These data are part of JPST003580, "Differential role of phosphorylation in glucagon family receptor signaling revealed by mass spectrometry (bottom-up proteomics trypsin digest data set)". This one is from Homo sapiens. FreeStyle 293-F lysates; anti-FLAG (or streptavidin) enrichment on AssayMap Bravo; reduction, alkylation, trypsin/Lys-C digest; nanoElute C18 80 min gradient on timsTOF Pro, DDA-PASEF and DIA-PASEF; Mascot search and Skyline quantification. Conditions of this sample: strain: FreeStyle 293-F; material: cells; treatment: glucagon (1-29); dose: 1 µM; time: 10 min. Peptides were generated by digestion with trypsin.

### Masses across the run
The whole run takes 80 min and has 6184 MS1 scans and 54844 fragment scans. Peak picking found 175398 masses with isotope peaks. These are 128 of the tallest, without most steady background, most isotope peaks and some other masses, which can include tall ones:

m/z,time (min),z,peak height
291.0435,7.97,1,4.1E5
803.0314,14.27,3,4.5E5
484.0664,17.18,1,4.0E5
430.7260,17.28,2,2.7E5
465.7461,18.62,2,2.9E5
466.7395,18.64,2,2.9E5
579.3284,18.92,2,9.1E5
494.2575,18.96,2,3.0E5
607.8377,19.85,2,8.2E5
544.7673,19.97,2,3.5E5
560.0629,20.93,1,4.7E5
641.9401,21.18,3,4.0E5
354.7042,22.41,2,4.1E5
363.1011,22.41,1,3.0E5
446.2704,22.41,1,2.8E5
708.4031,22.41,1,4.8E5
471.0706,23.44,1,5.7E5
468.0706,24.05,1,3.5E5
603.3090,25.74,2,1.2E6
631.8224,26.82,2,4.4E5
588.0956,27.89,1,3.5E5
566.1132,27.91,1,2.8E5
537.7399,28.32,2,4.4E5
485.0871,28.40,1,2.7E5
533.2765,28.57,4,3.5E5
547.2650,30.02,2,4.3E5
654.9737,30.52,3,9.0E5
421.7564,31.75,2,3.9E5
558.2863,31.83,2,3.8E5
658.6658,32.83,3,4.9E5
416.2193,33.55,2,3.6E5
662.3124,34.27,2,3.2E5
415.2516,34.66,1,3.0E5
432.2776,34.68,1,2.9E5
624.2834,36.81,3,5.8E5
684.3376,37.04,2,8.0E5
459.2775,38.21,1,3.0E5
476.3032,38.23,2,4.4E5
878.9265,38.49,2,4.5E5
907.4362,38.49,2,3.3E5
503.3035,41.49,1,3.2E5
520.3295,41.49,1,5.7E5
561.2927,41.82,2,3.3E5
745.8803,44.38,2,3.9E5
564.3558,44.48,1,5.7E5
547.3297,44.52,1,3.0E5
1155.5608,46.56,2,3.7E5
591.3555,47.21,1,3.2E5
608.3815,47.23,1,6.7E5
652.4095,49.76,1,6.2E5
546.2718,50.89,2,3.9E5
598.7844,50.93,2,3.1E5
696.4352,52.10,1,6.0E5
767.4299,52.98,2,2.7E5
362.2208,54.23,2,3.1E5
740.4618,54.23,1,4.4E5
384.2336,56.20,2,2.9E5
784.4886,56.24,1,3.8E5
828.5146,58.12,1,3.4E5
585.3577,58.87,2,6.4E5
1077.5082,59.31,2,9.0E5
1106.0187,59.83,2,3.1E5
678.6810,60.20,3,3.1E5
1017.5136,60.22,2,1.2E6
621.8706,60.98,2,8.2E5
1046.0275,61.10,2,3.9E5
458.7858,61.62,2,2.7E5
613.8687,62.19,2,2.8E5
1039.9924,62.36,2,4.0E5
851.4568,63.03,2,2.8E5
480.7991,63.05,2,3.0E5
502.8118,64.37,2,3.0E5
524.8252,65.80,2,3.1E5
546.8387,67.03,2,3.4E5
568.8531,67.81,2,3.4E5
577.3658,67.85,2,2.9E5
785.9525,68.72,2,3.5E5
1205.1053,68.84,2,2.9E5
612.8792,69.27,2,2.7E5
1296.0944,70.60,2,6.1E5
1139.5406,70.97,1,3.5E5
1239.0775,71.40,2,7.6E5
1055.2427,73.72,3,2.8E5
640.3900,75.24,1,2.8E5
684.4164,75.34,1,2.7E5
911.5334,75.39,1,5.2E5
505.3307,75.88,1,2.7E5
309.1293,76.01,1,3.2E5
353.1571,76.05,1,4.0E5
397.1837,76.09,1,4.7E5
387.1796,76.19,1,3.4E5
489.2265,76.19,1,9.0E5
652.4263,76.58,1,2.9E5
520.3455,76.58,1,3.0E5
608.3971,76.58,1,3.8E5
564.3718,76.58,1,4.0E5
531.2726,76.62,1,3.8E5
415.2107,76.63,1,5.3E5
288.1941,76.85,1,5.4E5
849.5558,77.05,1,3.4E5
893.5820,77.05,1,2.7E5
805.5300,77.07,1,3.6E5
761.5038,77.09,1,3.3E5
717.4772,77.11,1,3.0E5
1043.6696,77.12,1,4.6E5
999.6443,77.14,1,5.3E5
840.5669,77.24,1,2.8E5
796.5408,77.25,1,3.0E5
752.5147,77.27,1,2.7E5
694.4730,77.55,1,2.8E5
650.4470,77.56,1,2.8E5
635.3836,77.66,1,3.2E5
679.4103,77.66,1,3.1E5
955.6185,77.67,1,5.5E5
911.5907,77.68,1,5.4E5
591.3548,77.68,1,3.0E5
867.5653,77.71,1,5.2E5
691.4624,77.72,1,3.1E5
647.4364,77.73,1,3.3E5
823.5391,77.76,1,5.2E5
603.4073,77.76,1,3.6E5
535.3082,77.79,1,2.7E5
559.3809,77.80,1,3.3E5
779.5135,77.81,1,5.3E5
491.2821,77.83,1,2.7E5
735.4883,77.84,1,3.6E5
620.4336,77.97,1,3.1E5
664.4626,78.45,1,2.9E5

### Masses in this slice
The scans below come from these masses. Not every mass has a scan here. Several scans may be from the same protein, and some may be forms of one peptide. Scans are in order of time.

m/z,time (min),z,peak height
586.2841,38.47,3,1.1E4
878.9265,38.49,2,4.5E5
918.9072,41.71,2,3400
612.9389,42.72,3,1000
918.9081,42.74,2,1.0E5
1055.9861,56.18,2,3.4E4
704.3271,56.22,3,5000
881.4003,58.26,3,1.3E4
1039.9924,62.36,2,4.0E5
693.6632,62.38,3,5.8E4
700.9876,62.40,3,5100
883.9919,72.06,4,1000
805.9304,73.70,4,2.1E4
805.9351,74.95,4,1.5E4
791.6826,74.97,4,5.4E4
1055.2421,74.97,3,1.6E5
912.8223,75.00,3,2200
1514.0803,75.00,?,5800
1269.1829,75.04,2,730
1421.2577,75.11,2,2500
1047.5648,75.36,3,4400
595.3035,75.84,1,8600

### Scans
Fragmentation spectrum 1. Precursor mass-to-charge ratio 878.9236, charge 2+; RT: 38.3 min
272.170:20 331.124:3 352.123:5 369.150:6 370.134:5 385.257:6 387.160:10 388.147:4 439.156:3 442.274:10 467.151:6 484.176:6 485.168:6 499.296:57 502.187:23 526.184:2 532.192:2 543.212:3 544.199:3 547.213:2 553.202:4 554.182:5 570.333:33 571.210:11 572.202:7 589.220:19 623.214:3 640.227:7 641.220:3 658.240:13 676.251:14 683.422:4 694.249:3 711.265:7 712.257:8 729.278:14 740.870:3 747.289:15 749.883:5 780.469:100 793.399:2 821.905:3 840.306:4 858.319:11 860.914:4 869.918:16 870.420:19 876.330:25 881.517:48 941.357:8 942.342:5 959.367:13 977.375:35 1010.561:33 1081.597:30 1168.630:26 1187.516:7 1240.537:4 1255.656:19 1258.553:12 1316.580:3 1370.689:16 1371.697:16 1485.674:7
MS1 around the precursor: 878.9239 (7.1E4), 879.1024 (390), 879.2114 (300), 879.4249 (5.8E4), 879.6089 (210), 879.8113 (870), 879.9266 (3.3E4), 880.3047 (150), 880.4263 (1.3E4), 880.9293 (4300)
Assigned peaks: 272.170 (y2 +PR), 385.257 (y3 +L), 442.274 (y4 +G), 499.296 (y5 +G), 570.333 (y6 +A), 683.422 (y7 +L), 780.469 (y8 +P), 881.517 (y9 +T), 1010.561 (y10 +E), 1081.597 (y11 +A), 1168.630 (y12 +S), 1255.656 (y13 +S), 1370.689 (y14 +D), 749.883 (y15^2 +Q), 793.399 (y16^2 +S), 821.905 (y17^2 +G), 387.160 (b5), 502.187 (b6 +D), 589.220 (b7 +S), 676.251 (b8 +S), 747.289 (b9 +A), 876.330 (b10 +E), 977.375 (b11 +T), 1187.516 (b13 +PL), 1258.553 (b14 +A), 1485.674 (b17 +GGL), 740.870 (y15-18^2), 369.150 (b5-18), 370.134 (b5-17), 484.176 (b6-18), 485.168 (b6-17), 571.210 (b7-18), 658.240 (b8-18), 729.278 (b9-18), 858.319 (b10-18), 959.367 (b11-18), 1240.537 (b14-18), 869.918 (parent-18^2), 870.420 (parent-17^2), 331.124 (int. SQD), 388.147 (int. GSQD), 1371.697 (y14 M+1)
Call: GGGSQDSSAETPLAGGLPR, firm
Protein: Glucagon receptor (GCGR, P47871)

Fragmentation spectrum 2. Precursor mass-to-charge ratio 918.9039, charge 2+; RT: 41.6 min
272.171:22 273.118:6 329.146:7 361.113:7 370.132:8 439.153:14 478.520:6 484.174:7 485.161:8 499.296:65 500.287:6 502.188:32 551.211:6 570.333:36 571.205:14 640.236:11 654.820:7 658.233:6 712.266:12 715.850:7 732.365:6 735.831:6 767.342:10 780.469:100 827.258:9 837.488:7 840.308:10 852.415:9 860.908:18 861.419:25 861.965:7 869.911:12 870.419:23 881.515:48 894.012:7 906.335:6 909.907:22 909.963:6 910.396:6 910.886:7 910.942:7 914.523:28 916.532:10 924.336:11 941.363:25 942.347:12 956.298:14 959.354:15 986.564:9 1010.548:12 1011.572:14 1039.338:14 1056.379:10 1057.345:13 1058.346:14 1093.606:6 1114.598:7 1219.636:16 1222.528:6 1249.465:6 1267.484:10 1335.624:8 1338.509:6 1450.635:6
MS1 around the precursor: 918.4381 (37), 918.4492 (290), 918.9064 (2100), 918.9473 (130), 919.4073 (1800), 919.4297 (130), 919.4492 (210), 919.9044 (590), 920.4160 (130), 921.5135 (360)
Against scan 1, this peptide measures about 79.96 Da heavier. Shared peaks include scan 1's b6, y2, y5, y6, y8, y9 and y10. Shifted by that mass: that scan's b9 to 827.258, b10 to 956.298, b11 to 1057.345, b13 to 1267.484, b14 to 1338.509.
Assigned peaks: 272.171 (y2 +PR), 499.296 (y5 +GGL), 570.333 (y6 +A), 780.469 (y8 +PL), 881.515 (y9 +T), 1010.548 (y10 +E), 1335.624 (y13 +SS[Phospho]A), 1450.635 (y14 +D), 502.188 (b6), 827.258 (b9 +SS[Phospho]A), 956.298 (b10 +E), 1057.345 (b11 +T), 1267.484 (b13 +PL), 1338.509 (b14 +A), 370.132 (b5-17), 484.174 (b6-18), 485.161 (b6-17), 571.205 (b7-18), 658.233 (b8-98), 959.354 (b11-98), 1039.338 (b11-18), 1249.465 (b13-18), 869.911 (parent-98^2), 909.907 (parent-18^2), 910.396 (parent-17^2), 273.118 (int. GSQ), 870.419 (parent-98^2 M+1), 1058.346 (b11 M+1)
Call: GGGSQDSS[Phospho]AETPLAGGLPR, tentative or GGGSQDS[Phospho]SAETPLAGGLPR, speculative
The doubt is over which residue is modified.
Protein: Glucagon receptor (GCGR, P47871)

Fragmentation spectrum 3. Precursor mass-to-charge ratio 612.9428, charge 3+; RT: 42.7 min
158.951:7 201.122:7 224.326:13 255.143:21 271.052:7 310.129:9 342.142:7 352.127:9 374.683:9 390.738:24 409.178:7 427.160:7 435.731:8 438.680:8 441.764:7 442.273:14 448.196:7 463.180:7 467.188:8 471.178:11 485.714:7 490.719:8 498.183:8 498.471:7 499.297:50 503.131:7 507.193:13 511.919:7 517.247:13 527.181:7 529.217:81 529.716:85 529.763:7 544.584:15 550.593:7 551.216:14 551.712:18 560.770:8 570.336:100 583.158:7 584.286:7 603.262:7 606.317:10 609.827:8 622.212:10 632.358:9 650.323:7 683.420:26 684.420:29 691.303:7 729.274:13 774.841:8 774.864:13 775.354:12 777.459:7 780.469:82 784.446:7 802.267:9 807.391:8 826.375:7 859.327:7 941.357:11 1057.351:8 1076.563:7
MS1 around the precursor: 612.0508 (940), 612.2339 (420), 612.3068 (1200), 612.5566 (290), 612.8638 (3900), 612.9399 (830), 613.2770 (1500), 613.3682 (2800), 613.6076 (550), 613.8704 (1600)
Assigned peaks: 442.273 (y4), 499.297 (y5 +G), 570.336 (y6 +A), 683.420 (y7 +L), 780.469 (y8 +P), 390.738 (y8^2), 1057.351 (b11), 255.143 (y2-17), 729.274 (b9-98)
Call: GGGSQDSS[Phospho]AETPLAGGLPR, speculative or GGGS[Phospho]QDSSAETPLAGGLPR, speculative or GGGSQDS[Phospho]SAETPLAGGLPR, speculative or GGGSQDSSAET[Phospho]PLAGGLPR, speculative
The doubt is over which residue is modified.
Protein: Glucagon receptor (GCGR, P47871)

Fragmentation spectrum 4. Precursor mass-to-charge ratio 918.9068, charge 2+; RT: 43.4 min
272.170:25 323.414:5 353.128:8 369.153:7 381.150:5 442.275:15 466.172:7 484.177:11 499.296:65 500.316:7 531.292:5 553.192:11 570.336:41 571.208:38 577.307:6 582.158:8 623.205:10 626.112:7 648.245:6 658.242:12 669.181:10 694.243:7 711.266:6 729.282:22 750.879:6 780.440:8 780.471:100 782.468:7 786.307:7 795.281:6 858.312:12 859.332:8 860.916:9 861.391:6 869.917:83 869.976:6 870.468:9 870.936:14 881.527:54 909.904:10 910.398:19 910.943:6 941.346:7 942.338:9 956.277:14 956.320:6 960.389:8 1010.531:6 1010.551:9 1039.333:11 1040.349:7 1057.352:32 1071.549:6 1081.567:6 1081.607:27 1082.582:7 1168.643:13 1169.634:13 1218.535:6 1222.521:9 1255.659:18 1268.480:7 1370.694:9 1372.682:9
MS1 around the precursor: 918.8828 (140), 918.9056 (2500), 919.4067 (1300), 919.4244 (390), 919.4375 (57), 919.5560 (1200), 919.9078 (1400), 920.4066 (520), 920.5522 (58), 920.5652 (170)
Against scan 1, this peptide measures about 79.97 Da heavier. The peaks in common include scan 1's y6, y8, y9, y10, y11, y12, y13 and y14. Shifted by that mass: scan 1's b6 to 582.158, b7 to 669.181, b11 to 1057.352.
Assigned peaks: 272.170 (y2 +PR), 442.275 (y4 +GL), 499.296 (y5 +G), 570.336 (y6 +A), 780.471 (y8 +PL), 881.527 (y9 +T), 1010.551 (y10 +E), 1081.607 (y11 +A), 1168.643 (y12 +S), 1255.659 (y13 +S), 1370.694 (y14 +D), 582.158 (b6), 669.181 (b7 +S), 1057.352 (b11), 369.153 (b5-98), 484.177 (b6-98), 571.208 (b7-98), 658.242 (b8-98), 729.282 (b9-98), 858.312 (b10-98), 1039.333 (b11-18), 869.917 (parent-98^2), 909.904 (parent-18^2), 910.398 (parent-17^2)
Call: GGGS[Phospho]QDSSAETPLAGGLPR, good
Protein: Glucagon receptor (GCGR, P47871)

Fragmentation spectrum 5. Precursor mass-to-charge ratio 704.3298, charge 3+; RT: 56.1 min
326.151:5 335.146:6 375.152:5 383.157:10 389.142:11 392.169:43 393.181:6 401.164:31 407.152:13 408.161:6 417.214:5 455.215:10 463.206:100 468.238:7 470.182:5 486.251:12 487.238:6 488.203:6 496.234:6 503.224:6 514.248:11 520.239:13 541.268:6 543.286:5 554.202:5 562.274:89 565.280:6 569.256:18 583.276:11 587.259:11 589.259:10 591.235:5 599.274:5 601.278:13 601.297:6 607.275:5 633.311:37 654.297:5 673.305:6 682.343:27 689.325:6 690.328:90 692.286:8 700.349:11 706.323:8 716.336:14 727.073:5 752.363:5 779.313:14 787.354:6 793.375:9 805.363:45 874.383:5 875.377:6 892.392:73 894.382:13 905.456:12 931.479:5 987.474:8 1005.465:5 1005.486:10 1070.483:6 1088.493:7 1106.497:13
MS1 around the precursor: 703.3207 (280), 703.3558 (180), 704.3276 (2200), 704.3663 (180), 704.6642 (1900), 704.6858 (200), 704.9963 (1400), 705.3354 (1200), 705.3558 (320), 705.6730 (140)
Assigned peaks: 335.146 (y2 +C[Carbamidomethyl]R), 392.169 (y3 +G), 463.206 (y4 +A), 562.274 (y5 +V), 633.311 (y6 +A), 690.328 (y7 +G), 805.363 (y8 +D), 892.392 (y9 +S), 401.164 (b4), 514.248 (b5 +L), 601.278 (b6 +S), 700.349 (b7 +V), 1106.497 (b10 +STW[Dioxidation]), 673.305 (y7-17), 787.354 (y8-18), 874.383 (y9-18), 383.157 (b4-18), 496.234 (b5-18), 583.276 (b6-18), 682.343 (b7-18), 1088.493 (b10-18), 486.251 (a5), 389.142 (int. STW[Dioxidation]-18), 407.152 (int. STW[Dioxidation]), 520.239 (int. STW[Dioxidation]L)
Call: IGDDLSVSTW[Dioxidation]LSDGAVAGC[Carbamidomethyl]R, good
Protein: Glucagon receptor (GCGR, P47871)

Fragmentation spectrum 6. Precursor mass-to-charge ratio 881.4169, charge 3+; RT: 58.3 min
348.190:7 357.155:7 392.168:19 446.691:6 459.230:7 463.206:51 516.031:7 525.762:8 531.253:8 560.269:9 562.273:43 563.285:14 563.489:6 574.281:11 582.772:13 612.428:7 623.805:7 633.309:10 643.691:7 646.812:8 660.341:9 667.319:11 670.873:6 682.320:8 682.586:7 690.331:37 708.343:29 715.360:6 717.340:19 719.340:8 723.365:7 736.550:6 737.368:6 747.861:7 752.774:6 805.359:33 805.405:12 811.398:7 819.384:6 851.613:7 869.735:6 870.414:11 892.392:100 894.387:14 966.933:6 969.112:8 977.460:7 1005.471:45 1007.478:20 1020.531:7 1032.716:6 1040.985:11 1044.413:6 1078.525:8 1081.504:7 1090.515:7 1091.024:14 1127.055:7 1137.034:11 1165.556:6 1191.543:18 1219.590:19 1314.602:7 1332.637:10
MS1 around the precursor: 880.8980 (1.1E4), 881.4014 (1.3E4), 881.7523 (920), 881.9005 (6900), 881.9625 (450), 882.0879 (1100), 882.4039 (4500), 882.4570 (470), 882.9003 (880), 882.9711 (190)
Assigned peaks: 392.168 (y3 +GC[Carbamidomethyl]R), 463.206 (y4 +A), 562.273 (y5 +V), 633.309 (y6 +A), 690.331 (y7 +G), 805.359 (y8 +D), 892.392 (y9 +S), 446.691 (y9^2), 1005.471 (y10 +L), 1191.543 (y11 +W), 646.812 (y12^2 +T), 582.772 (b10^2), 819.384 (b14^2), 1040.985 (b19^2), 1090.515 (b20^2 +V), 660.341 (b5-17), 623.805 (b11-17^2), 1332.637 (b12-18), 667.319 (b12-17^2), 717.340 (b13-18^2), 1081.504 (b20-18^2), 1091.024 (b20^2 M+1)
Call: [Carbamidomethyl]-YSQKIGDDLSVSTWLSDGAVAGC[Carbamidomethyl]R, speculative
Protein: Glucagon receptor (GCGR, P47871), if the peptide is right

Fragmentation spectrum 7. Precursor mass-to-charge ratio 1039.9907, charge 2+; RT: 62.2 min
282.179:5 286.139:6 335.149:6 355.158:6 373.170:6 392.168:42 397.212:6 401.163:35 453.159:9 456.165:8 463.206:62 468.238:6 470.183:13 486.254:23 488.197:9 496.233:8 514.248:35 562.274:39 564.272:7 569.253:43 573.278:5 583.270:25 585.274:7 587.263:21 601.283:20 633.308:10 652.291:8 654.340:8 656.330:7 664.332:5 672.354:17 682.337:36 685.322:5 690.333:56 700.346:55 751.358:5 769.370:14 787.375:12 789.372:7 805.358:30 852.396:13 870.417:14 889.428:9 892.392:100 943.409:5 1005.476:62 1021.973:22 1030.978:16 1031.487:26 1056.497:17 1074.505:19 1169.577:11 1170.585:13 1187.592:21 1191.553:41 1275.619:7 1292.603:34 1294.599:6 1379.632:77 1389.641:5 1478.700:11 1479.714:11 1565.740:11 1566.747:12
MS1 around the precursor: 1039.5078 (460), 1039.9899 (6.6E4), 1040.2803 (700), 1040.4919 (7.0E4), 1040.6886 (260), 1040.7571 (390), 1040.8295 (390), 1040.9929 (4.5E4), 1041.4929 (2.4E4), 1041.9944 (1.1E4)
Compared with scan 5, the neutral mass is about 32.00 Da lighter. Recurring here: scan 5's y2, y3, y4, y5, y6, y7, y8 and y9. Moved by the same mass: that scan's b10 to 1074.505.
Assigned peaks: 335.149 (y2 +C[Carbamidomethyl]R), 392.168 (y3 +G), 463.206 (y4 +A), 562.274 (y5 +V), 633.308 (y6 +A), 690.333 (y7 +G), 805.358 (y8 +D), 892.392 (y9 +S), 1005.476 (y10 +L), 1191.553 (y11 +W), 1292.603 (y12 +T), 1379.632 (y13 +S), 1478.700 (y14 +V), 1565.740 (y15 +S), 286.139 (b3 +IGD), 401.163 (b4 +D), 514.248 (b5 +L), 601.283 (b6 +S), 700.346 (b7 +V), 787.375 (b8 +S), 1074.505 (b10 +TW), 1187.592 (b11 +L), 1389.641 (b13 +SD), 496.233 (b5-18), 583.270 (b6-18), 682.337 (b7-18), 769.370 (b8-18), 870.417 (b9-18), 1056.497 (b10-18), 1169.577 (b11-18), 373.170 (a4), 486.254 (a5), 672.354 (a7), 1030.978 (parent-18^2), 1031.487 (parent-17^2), 1170.585 (b11-18 M+1), 1479.714 (y14 M+1), 1566.747 (y15 M+1)
Call: IGDDLSVSTWLSDGAVAGC[Carbamidomethyl]R, firm
Protein: Glucagon receptor (GCGR, P47871)

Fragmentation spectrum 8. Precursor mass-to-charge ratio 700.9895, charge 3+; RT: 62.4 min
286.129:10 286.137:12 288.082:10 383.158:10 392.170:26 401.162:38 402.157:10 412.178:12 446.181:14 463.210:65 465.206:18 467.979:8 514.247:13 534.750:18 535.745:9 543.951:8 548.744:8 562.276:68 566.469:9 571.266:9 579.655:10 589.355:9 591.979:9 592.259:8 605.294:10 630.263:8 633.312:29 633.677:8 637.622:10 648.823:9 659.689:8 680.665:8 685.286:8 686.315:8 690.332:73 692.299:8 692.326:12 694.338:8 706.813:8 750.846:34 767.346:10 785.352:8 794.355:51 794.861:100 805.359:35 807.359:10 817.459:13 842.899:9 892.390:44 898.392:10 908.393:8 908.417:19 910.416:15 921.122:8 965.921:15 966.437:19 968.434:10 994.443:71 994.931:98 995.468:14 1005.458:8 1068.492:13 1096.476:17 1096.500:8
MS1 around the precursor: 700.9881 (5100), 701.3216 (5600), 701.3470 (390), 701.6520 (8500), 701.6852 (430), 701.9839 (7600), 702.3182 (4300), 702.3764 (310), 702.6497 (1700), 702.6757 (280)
Assigned peaks: none
Call: unknown

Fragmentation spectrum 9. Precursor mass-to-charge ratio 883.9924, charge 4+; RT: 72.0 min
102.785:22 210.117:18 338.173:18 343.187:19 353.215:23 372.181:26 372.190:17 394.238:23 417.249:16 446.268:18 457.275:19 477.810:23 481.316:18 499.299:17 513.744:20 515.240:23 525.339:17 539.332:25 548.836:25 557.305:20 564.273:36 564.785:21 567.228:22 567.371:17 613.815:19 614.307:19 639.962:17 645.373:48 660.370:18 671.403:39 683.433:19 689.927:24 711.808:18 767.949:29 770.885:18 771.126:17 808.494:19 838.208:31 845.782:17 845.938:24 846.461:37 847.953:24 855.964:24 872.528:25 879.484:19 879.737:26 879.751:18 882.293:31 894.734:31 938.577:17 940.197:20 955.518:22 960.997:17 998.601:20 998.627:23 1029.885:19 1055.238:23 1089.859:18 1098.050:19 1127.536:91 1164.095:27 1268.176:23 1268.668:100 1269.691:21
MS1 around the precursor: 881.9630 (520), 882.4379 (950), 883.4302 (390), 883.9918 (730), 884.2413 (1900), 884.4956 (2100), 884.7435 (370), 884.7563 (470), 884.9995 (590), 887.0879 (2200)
Assigned peaks: 446.268 (y4), 645.373 (y6 +AQ), 513.744 (y9^2 +DEH), 1127.536 (y10 +T), 564.273 (y10^2), 613.815 (y11^2 +V), 845.938 (y15^2), 1268.176 (y23^2), 845.782 (y23^3), 1055.238 (y29^3), 457.275 (b4), 671.403 (b6 +TL), 998.627 (b9 +TLI), 689.927 (b13^2), 872.528 (b16^2 +VHE), 1029.885 (b28^3), 557.305 (y5-17), 1098.050 (y20-17^2), 353.215 (b3-17), 539.332 (b10-18^2), 879.484 (parent-18^4), 879.737 (parent-17^4), 417.249 (int. VVFA)
Call: [Carbamidomethyl]-LAKSTLTLIPLLGVHEVVFAFVTDEHAQGTLR, speculative
Protein: Glucagon receptor (GCGR, P47871), if the peptide is right

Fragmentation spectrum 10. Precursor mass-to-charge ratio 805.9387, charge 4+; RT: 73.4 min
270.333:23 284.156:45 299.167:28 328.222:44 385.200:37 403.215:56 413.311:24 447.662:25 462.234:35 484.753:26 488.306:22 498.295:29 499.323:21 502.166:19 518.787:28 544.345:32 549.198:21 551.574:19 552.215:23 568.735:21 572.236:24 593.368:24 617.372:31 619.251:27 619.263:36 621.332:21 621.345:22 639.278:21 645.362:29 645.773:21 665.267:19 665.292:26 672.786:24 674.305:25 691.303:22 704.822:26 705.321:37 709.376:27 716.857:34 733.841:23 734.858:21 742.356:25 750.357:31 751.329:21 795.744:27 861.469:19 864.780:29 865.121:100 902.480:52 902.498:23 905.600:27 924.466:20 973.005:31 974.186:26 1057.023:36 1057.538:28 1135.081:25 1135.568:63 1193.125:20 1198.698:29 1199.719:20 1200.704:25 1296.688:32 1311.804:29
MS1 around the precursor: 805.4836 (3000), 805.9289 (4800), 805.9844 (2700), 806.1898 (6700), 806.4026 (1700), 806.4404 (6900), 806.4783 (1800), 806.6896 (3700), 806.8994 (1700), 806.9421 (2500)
Assigned peaks: 645.362 (y6), 484.753 (y8^2 +EH[Carbamidomethyl]), 1057.023 (y18^2), 1135.081 (y20^2 +GV), 1296.688 (y23^2 +PLL), 864.780 (y23^3), 902.480 (y24^3 +I), 403.215 (b4), 742.356 (y13-18^2), 284.156 (b3-18), 498.295 (b5-18), 328.222 (int. LTL), 617.372 (int. PLLGVH)
Call: STLTLIPLLGVHEVVFAFVTDEH[Carbamidomethyl]AQGTLR, speculative or STLTLIPLLGVH[Carbamidomethyl]EVVFAFVTDEHAQGTLR, speculative
The doubt is over which residue is modified.
Protein: Glucagon receptor (GCGR, P47871), if the peptide is right

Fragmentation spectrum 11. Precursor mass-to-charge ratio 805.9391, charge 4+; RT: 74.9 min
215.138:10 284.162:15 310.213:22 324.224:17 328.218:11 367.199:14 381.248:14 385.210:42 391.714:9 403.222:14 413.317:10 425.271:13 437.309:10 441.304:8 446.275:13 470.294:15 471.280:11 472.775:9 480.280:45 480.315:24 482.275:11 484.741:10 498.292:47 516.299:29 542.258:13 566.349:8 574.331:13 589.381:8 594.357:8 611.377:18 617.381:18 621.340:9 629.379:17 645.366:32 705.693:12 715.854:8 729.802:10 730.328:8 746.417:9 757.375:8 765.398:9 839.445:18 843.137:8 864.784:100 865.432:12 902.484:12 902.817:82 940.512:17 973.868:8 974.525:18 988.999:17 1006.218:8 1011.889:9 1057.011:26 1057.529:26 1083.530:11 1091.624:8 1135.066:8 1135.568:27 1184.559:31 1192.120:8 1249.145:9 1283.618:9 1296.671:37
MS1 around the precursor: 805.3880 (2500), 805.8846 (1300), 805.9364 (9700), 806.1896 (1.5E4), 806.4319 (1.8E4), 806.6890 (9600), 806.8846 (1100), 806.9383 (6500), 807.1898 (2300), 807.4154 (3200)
Assigned peaks: 446.275 (y4), 574.331 (y5 +Q), 645.366 (y6 +A), 839.445 (y7 +H[Carbamidomethyl]), 484.741 (y8^2 +E), 1083.530 (y9 +D), 542.258 (y9^2), 1184.559 (y10 +T), 1283.618 (y11 +V), 715.854 (y12^2 +F), 1057.011 (y18^2), 1135.066 (y20^2 +GV), 1296.671 (y23^2 +PLL), 864.784 (y23^3), 902.484 (y24^3 +I), 973.868 (y26^3 +TL), 403.222 (b4), 516.299 (b5 +L), 629.379 (b6 +I), 865.432 (y15-18^2), 284.162 (b3-18), 385.210 (b4-18), 498.292 (b5-18), 611.377 (b6-18), 215.138 (int. TL), 324.224 (int. LIP), 381.248 (int. PLLG), 425.271 (int. TLIP), 437.309 (int. LIPL), 441.304 (int. LTLI), 480.315 (int. PLLGV)
Call: STLTLIPLLGVHEVVFAFVTDEH[Carbamidomethyl]AQGTLR, fair or STLTLIPLLGVHEVVFAFVTDE[Carbamidomethyl]HAQGTLR, speculative
The doubt is over which residue is modified.
Protein: Glucagon receptor (GCGR, P47871), if the peptide is right

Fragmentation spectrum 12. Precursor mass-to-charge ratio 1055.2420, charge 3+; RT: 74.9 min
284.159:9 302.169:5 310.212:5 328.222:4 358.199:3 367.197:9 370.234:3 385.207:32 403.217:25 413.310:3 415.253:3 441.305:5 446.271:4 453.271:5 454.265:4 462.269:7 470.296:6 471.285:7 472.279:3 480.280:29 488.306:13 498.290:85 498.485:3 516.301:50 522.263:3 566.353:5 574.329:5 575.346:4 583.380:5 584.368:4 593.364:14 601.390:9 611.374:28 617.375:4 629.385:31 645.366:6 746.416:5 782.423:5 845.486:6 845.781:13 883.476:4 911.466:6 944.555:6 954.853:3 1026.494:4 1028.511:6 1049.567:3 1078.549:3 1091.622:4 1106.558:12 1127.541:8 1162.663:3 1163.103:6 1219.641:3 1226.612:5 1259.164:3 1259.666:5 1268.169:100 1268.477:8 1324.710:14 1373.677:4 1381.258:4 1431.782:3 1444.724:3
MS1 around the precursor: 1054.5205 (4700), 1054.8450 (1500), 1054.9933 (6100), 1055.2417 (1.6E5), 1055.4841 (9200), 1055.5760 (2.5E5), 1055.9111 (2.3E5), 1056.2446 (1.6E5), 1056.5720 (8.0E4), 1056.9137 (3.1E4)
Assigned peaks: 446.271 (y4), 574.329 (y5 +Q), 645.366 (y6 +A), 782.423 (y7 +H), 911.466 (y8 +E), 1026.494 (y9 +D), 1127.541 (y10 +T), 1226.612 (y11 +V), 1373.677 (y12 +F), 1444.724 (y13 +A), 1028.511 (y18^2), 1106.558 (y20^2 +GV), 1163.103 (y21^2 +L), 1219.641 (y22^2 +L), 1268.169 (y23^2 +P), 1324.710 (y24^2 +I), 1381.258 (y25^2 +L), 1431.782 (y26^2 +T), 954.853 (y26^3), 302.169 (b3 +STL), 403.217 (b4 +T), 516.301 (b5 +L), 629.385 (b6 +I), 1259.164 (y23-18^2), 1259.666 (y23-17^2), 284.159 (b3-18), 385.207 (b4-18), 498.290 (b5-18), 611.374 (b6-18), 488.306 (a5), 601.390 (a6), 1049.567 (parent-17^3), 310.212 (int. LTL-18), 328.222 (int. LTL), 441.305 (int. LTLI), 617.375 (int. PLLGVH)
Call: STLTLIPLLGVHEVVFAFVTDEHAQGTLR, firm
Protein: Glucagon receptor (GCGR, P47871)

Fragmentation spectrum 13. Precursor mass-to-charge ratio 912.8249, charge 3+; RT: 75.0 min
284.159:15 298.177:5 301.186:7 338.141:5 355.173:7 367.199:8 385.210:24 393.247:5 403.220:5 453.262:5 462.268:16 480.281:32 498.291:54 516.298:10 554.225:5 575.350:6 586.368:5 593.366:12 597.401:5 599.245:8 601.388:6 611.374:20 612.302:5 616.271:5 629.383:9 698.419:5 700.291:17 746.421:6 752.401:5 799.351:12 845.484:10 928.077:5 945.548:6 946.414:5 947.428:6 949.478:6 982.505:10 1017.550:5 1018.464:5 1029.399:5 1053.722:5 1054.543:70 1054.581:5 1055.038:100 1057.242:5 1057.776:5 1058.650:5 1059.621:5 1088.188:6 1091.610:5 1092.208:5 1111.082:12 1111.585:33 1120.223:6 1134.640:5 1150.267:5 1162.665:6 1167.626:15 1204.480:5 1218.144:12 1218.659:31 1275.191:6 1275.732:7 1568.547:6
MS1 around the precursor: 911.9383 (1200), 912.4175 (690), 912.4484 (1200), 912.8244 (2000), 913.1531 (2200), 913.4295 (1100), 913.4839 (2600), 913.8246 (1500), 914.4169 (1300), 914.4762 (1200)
Compared with scan 12, the neutral mass is about 427.25 Da lighter. Recurring here: scan 12's b4, b5 and b6. Shifted by that mass: scan 12's y7 to 355.173 (y3 here), y9 to 599.245 (y5 here), y10 to 700.291 (y6 here), y11 to 799.351 (y7 here), y12 to 946.414 (y8 here).
Assigned peaks: 355.173 (y3 +HAQ), 599.245 (y5 +DE), 700.291 (y6 +T), 799.351 (y7 +V), 946.414 (y8 +F), 949.478 (y17^2), 1054.543 (y19^2 +PL), 1111.082 (y20^2 +I), 1167.626 (y21^2 +L), 1218.144 (y22^2 +T), 403.220 (b4), 516.298 (b5 +L), 629.383 (b6 +I), 338.141 (y3-17), 284.159 (b3-18), 385.210 (b4-18), 498.291 (b5-18), 611.374 (b6-18), 601.388 (a6), 1055.038 (y19^2 M+1)
Call: STLTLIPLLGVHEVVFAFVTDEHAQ, good
Protein: Glucagon receptor (GCGR, P47871)

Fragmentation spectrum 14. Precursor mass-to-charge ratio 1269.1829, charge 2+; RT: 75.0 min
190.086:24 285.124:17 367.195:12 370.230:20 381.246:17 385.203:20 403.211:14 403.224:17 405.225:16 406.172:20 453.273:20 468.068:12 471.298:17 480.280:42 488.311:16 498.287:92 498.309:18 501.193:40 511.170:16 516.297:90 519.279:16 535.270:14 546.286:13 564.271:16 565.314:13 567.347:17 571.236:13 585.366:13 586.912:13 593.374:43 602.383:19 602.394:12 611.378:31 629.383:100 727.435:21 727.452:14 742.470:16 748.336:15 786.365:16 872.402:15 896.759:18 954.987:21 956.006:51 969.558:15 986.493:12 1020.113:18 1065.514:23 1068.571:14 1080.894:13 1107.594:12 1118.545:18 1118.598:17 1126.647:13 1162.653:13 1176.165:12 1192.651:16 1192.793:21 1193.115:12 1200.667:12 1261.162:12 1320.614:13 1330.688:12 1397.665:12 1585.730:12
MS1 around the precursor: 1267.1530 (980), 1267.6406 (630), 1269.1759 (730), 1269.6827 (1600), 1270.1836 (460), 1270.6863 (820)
Assigned peaks: none
Call: no confident match

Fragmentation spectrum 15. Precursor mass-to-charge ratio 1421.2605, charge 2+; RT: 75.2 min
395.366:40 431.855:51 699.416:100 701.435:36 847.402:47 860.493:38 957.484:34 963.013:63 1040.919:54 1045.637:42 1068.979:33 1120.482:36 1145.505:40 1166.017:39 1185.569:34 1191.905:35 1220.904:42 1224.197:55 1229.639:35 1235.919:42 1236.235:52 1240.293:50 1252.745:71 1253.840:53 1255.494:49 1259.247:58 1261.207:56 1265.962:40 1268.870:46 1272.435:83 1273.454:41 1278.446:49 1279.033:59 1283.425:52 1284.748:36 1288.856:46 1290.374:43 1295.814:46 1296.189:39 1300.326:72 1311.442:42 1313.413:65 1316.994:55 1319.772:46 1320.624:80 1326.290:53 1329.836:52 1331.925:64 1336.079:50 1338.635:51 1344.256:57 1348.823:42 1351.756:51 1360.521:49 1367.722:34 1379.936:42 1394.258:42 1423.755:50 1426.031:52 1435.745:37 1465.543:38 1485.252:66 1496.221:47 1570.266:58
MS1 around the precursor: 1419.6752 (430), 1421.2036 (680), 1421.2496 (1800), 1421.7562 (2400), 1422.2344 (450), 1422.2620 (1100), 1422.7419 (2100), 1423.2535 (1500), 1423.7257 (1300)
Assigned peaks: none
Call: no peptide assigned

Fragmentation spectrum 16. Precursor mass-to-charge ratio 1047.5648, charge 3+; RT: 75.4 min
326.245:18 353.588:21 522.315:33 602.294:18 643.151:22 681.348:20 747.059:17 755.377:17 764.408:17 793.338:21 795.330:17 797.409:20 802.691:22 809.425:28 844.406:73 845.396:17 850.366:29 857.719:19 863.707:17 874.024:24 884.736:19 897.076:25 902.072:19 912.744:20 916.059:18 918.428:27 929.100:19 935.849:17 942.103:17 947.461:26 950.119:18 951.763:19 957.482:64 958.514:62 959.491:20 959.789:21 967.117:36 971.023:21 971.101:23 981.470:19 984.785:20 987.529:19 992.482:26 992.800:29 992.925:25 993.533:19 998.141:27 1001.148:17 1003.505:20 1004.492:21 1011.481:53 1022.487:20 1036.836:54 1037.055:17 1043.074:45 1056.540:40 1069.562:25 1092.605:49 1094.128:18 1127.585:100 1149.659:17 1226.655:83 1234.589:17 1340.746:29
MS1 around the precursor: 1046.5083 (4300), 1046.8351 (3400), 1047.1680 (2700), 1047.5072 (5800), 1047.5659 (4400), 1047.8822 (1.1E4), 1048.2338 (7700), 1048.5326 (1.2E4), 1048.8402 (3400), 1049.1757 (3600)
Assigned peaks: 681.348 (y5), 844.406 (y6 +Y), 957.482 (y7 +L), 1056.540 (y8 +V), 1127.585 (y9 +A), 1226.655 (y10 +V), 809.425 (b7), 1069.562 (b9 +LF), 1043.074 (b19^2), 1092.605 (b20^2 +V), 971.023 (y17-18^2), 326.245 (int. LLV)
Call: SAKLFFDLFLSSFQGLLVAVLYC[Carbamidomethyl]FLNK, good
Protein: Glucagon receptor (GCGR, P47871)

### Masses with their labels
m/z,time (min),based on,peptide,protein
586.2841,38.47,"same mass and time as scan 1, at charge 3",GGGSQDSSAETPLAGGLPR,GCGR
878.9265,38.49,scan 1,GGGSQDSSAETPLAGGLPR,GCGR
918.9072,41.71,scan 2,GGGSQDSS[Phospho]AETPLAGGLPR (site uncertain),GCGR
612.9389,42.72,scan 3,GGGSQDSS[Phospho]AETPLAGGLPR (site uncertain),GCGR
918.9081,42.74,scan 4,GGGS[Phospho]QDSSAETPLAGGLPR,GCGR
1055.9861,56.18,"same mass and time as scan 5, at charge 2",IGDDLSVSTW[Dioxidation]LSDGAVAGC[Carbamidomethyl]R,GCGR
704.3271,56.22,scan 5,IGDDLSVSTW[Dioxidation]LSDGAVAGC[Carbamidomethyl]R,GCGR
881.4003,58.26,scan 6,[Carbamidomethyl]-YSQKIGDDLSVSTWLSDGAVAGC[Carbamidomethyl]R (only a guess),"GCGR, if the peptide is right"
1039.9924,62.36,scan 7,IGDDLSVSTWLSDGAVAGC[Carbamidomethyl]R,GCGR
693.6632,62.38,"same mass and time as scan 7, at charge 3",IGDDLSVSTWLSDGAVAGC[Carbamidomethyl]R,GCGR
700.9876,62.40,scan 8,unassigned,-
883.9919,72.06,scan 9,[Carbamidomethyl]-LAKSTLTLIPLLGVHEVVFAFVTDEHAQGTLR (only a guess),"GCGR, if the peptide is right"
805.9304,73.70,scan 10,STLTLIPLLGVHEVVFAFVTDEH[Carbamidomethyl]AQGTLR (only a guess),"GCGR, if the peptide is right"
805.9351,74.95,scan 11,STLTLIPLLGVHEVVFAFVTDEH[Carbamidomethyl]AQGTLR (uncertain),"GCGR, if the peptide is right"
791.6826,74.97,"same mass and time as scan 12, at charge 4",STLTLIPLLGVHEVVFAFVTDEHAQGTLR,GCGR
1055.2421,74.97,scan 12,STLTLIPLLGVHEVVFAFVTDEHAQGTLR,GCGR
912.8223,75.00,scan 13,STLTLIPLLGVHEVVFAFVTDEHAQ,GCGR
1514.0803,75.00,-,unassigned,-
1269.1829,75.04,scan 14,unassigned,-
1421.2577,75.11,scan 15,unassigned,-
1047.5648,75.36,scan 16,SAKLFFDLFLSSFQGLLVAVLYC[Carbamidomethyl]FLNK,GCGR
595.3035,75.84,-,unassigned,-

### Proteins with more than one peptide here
- Scans 1, 2, 3, 4, 5, 7, 12, 13 and 16: 5 peptides of Glucagon receptor (GCGR, P47871). These scans cover residues 206-225, 350-405 and 453-471 of its 477 residues. Scans 6, 9, 10 and 11 may belong here too.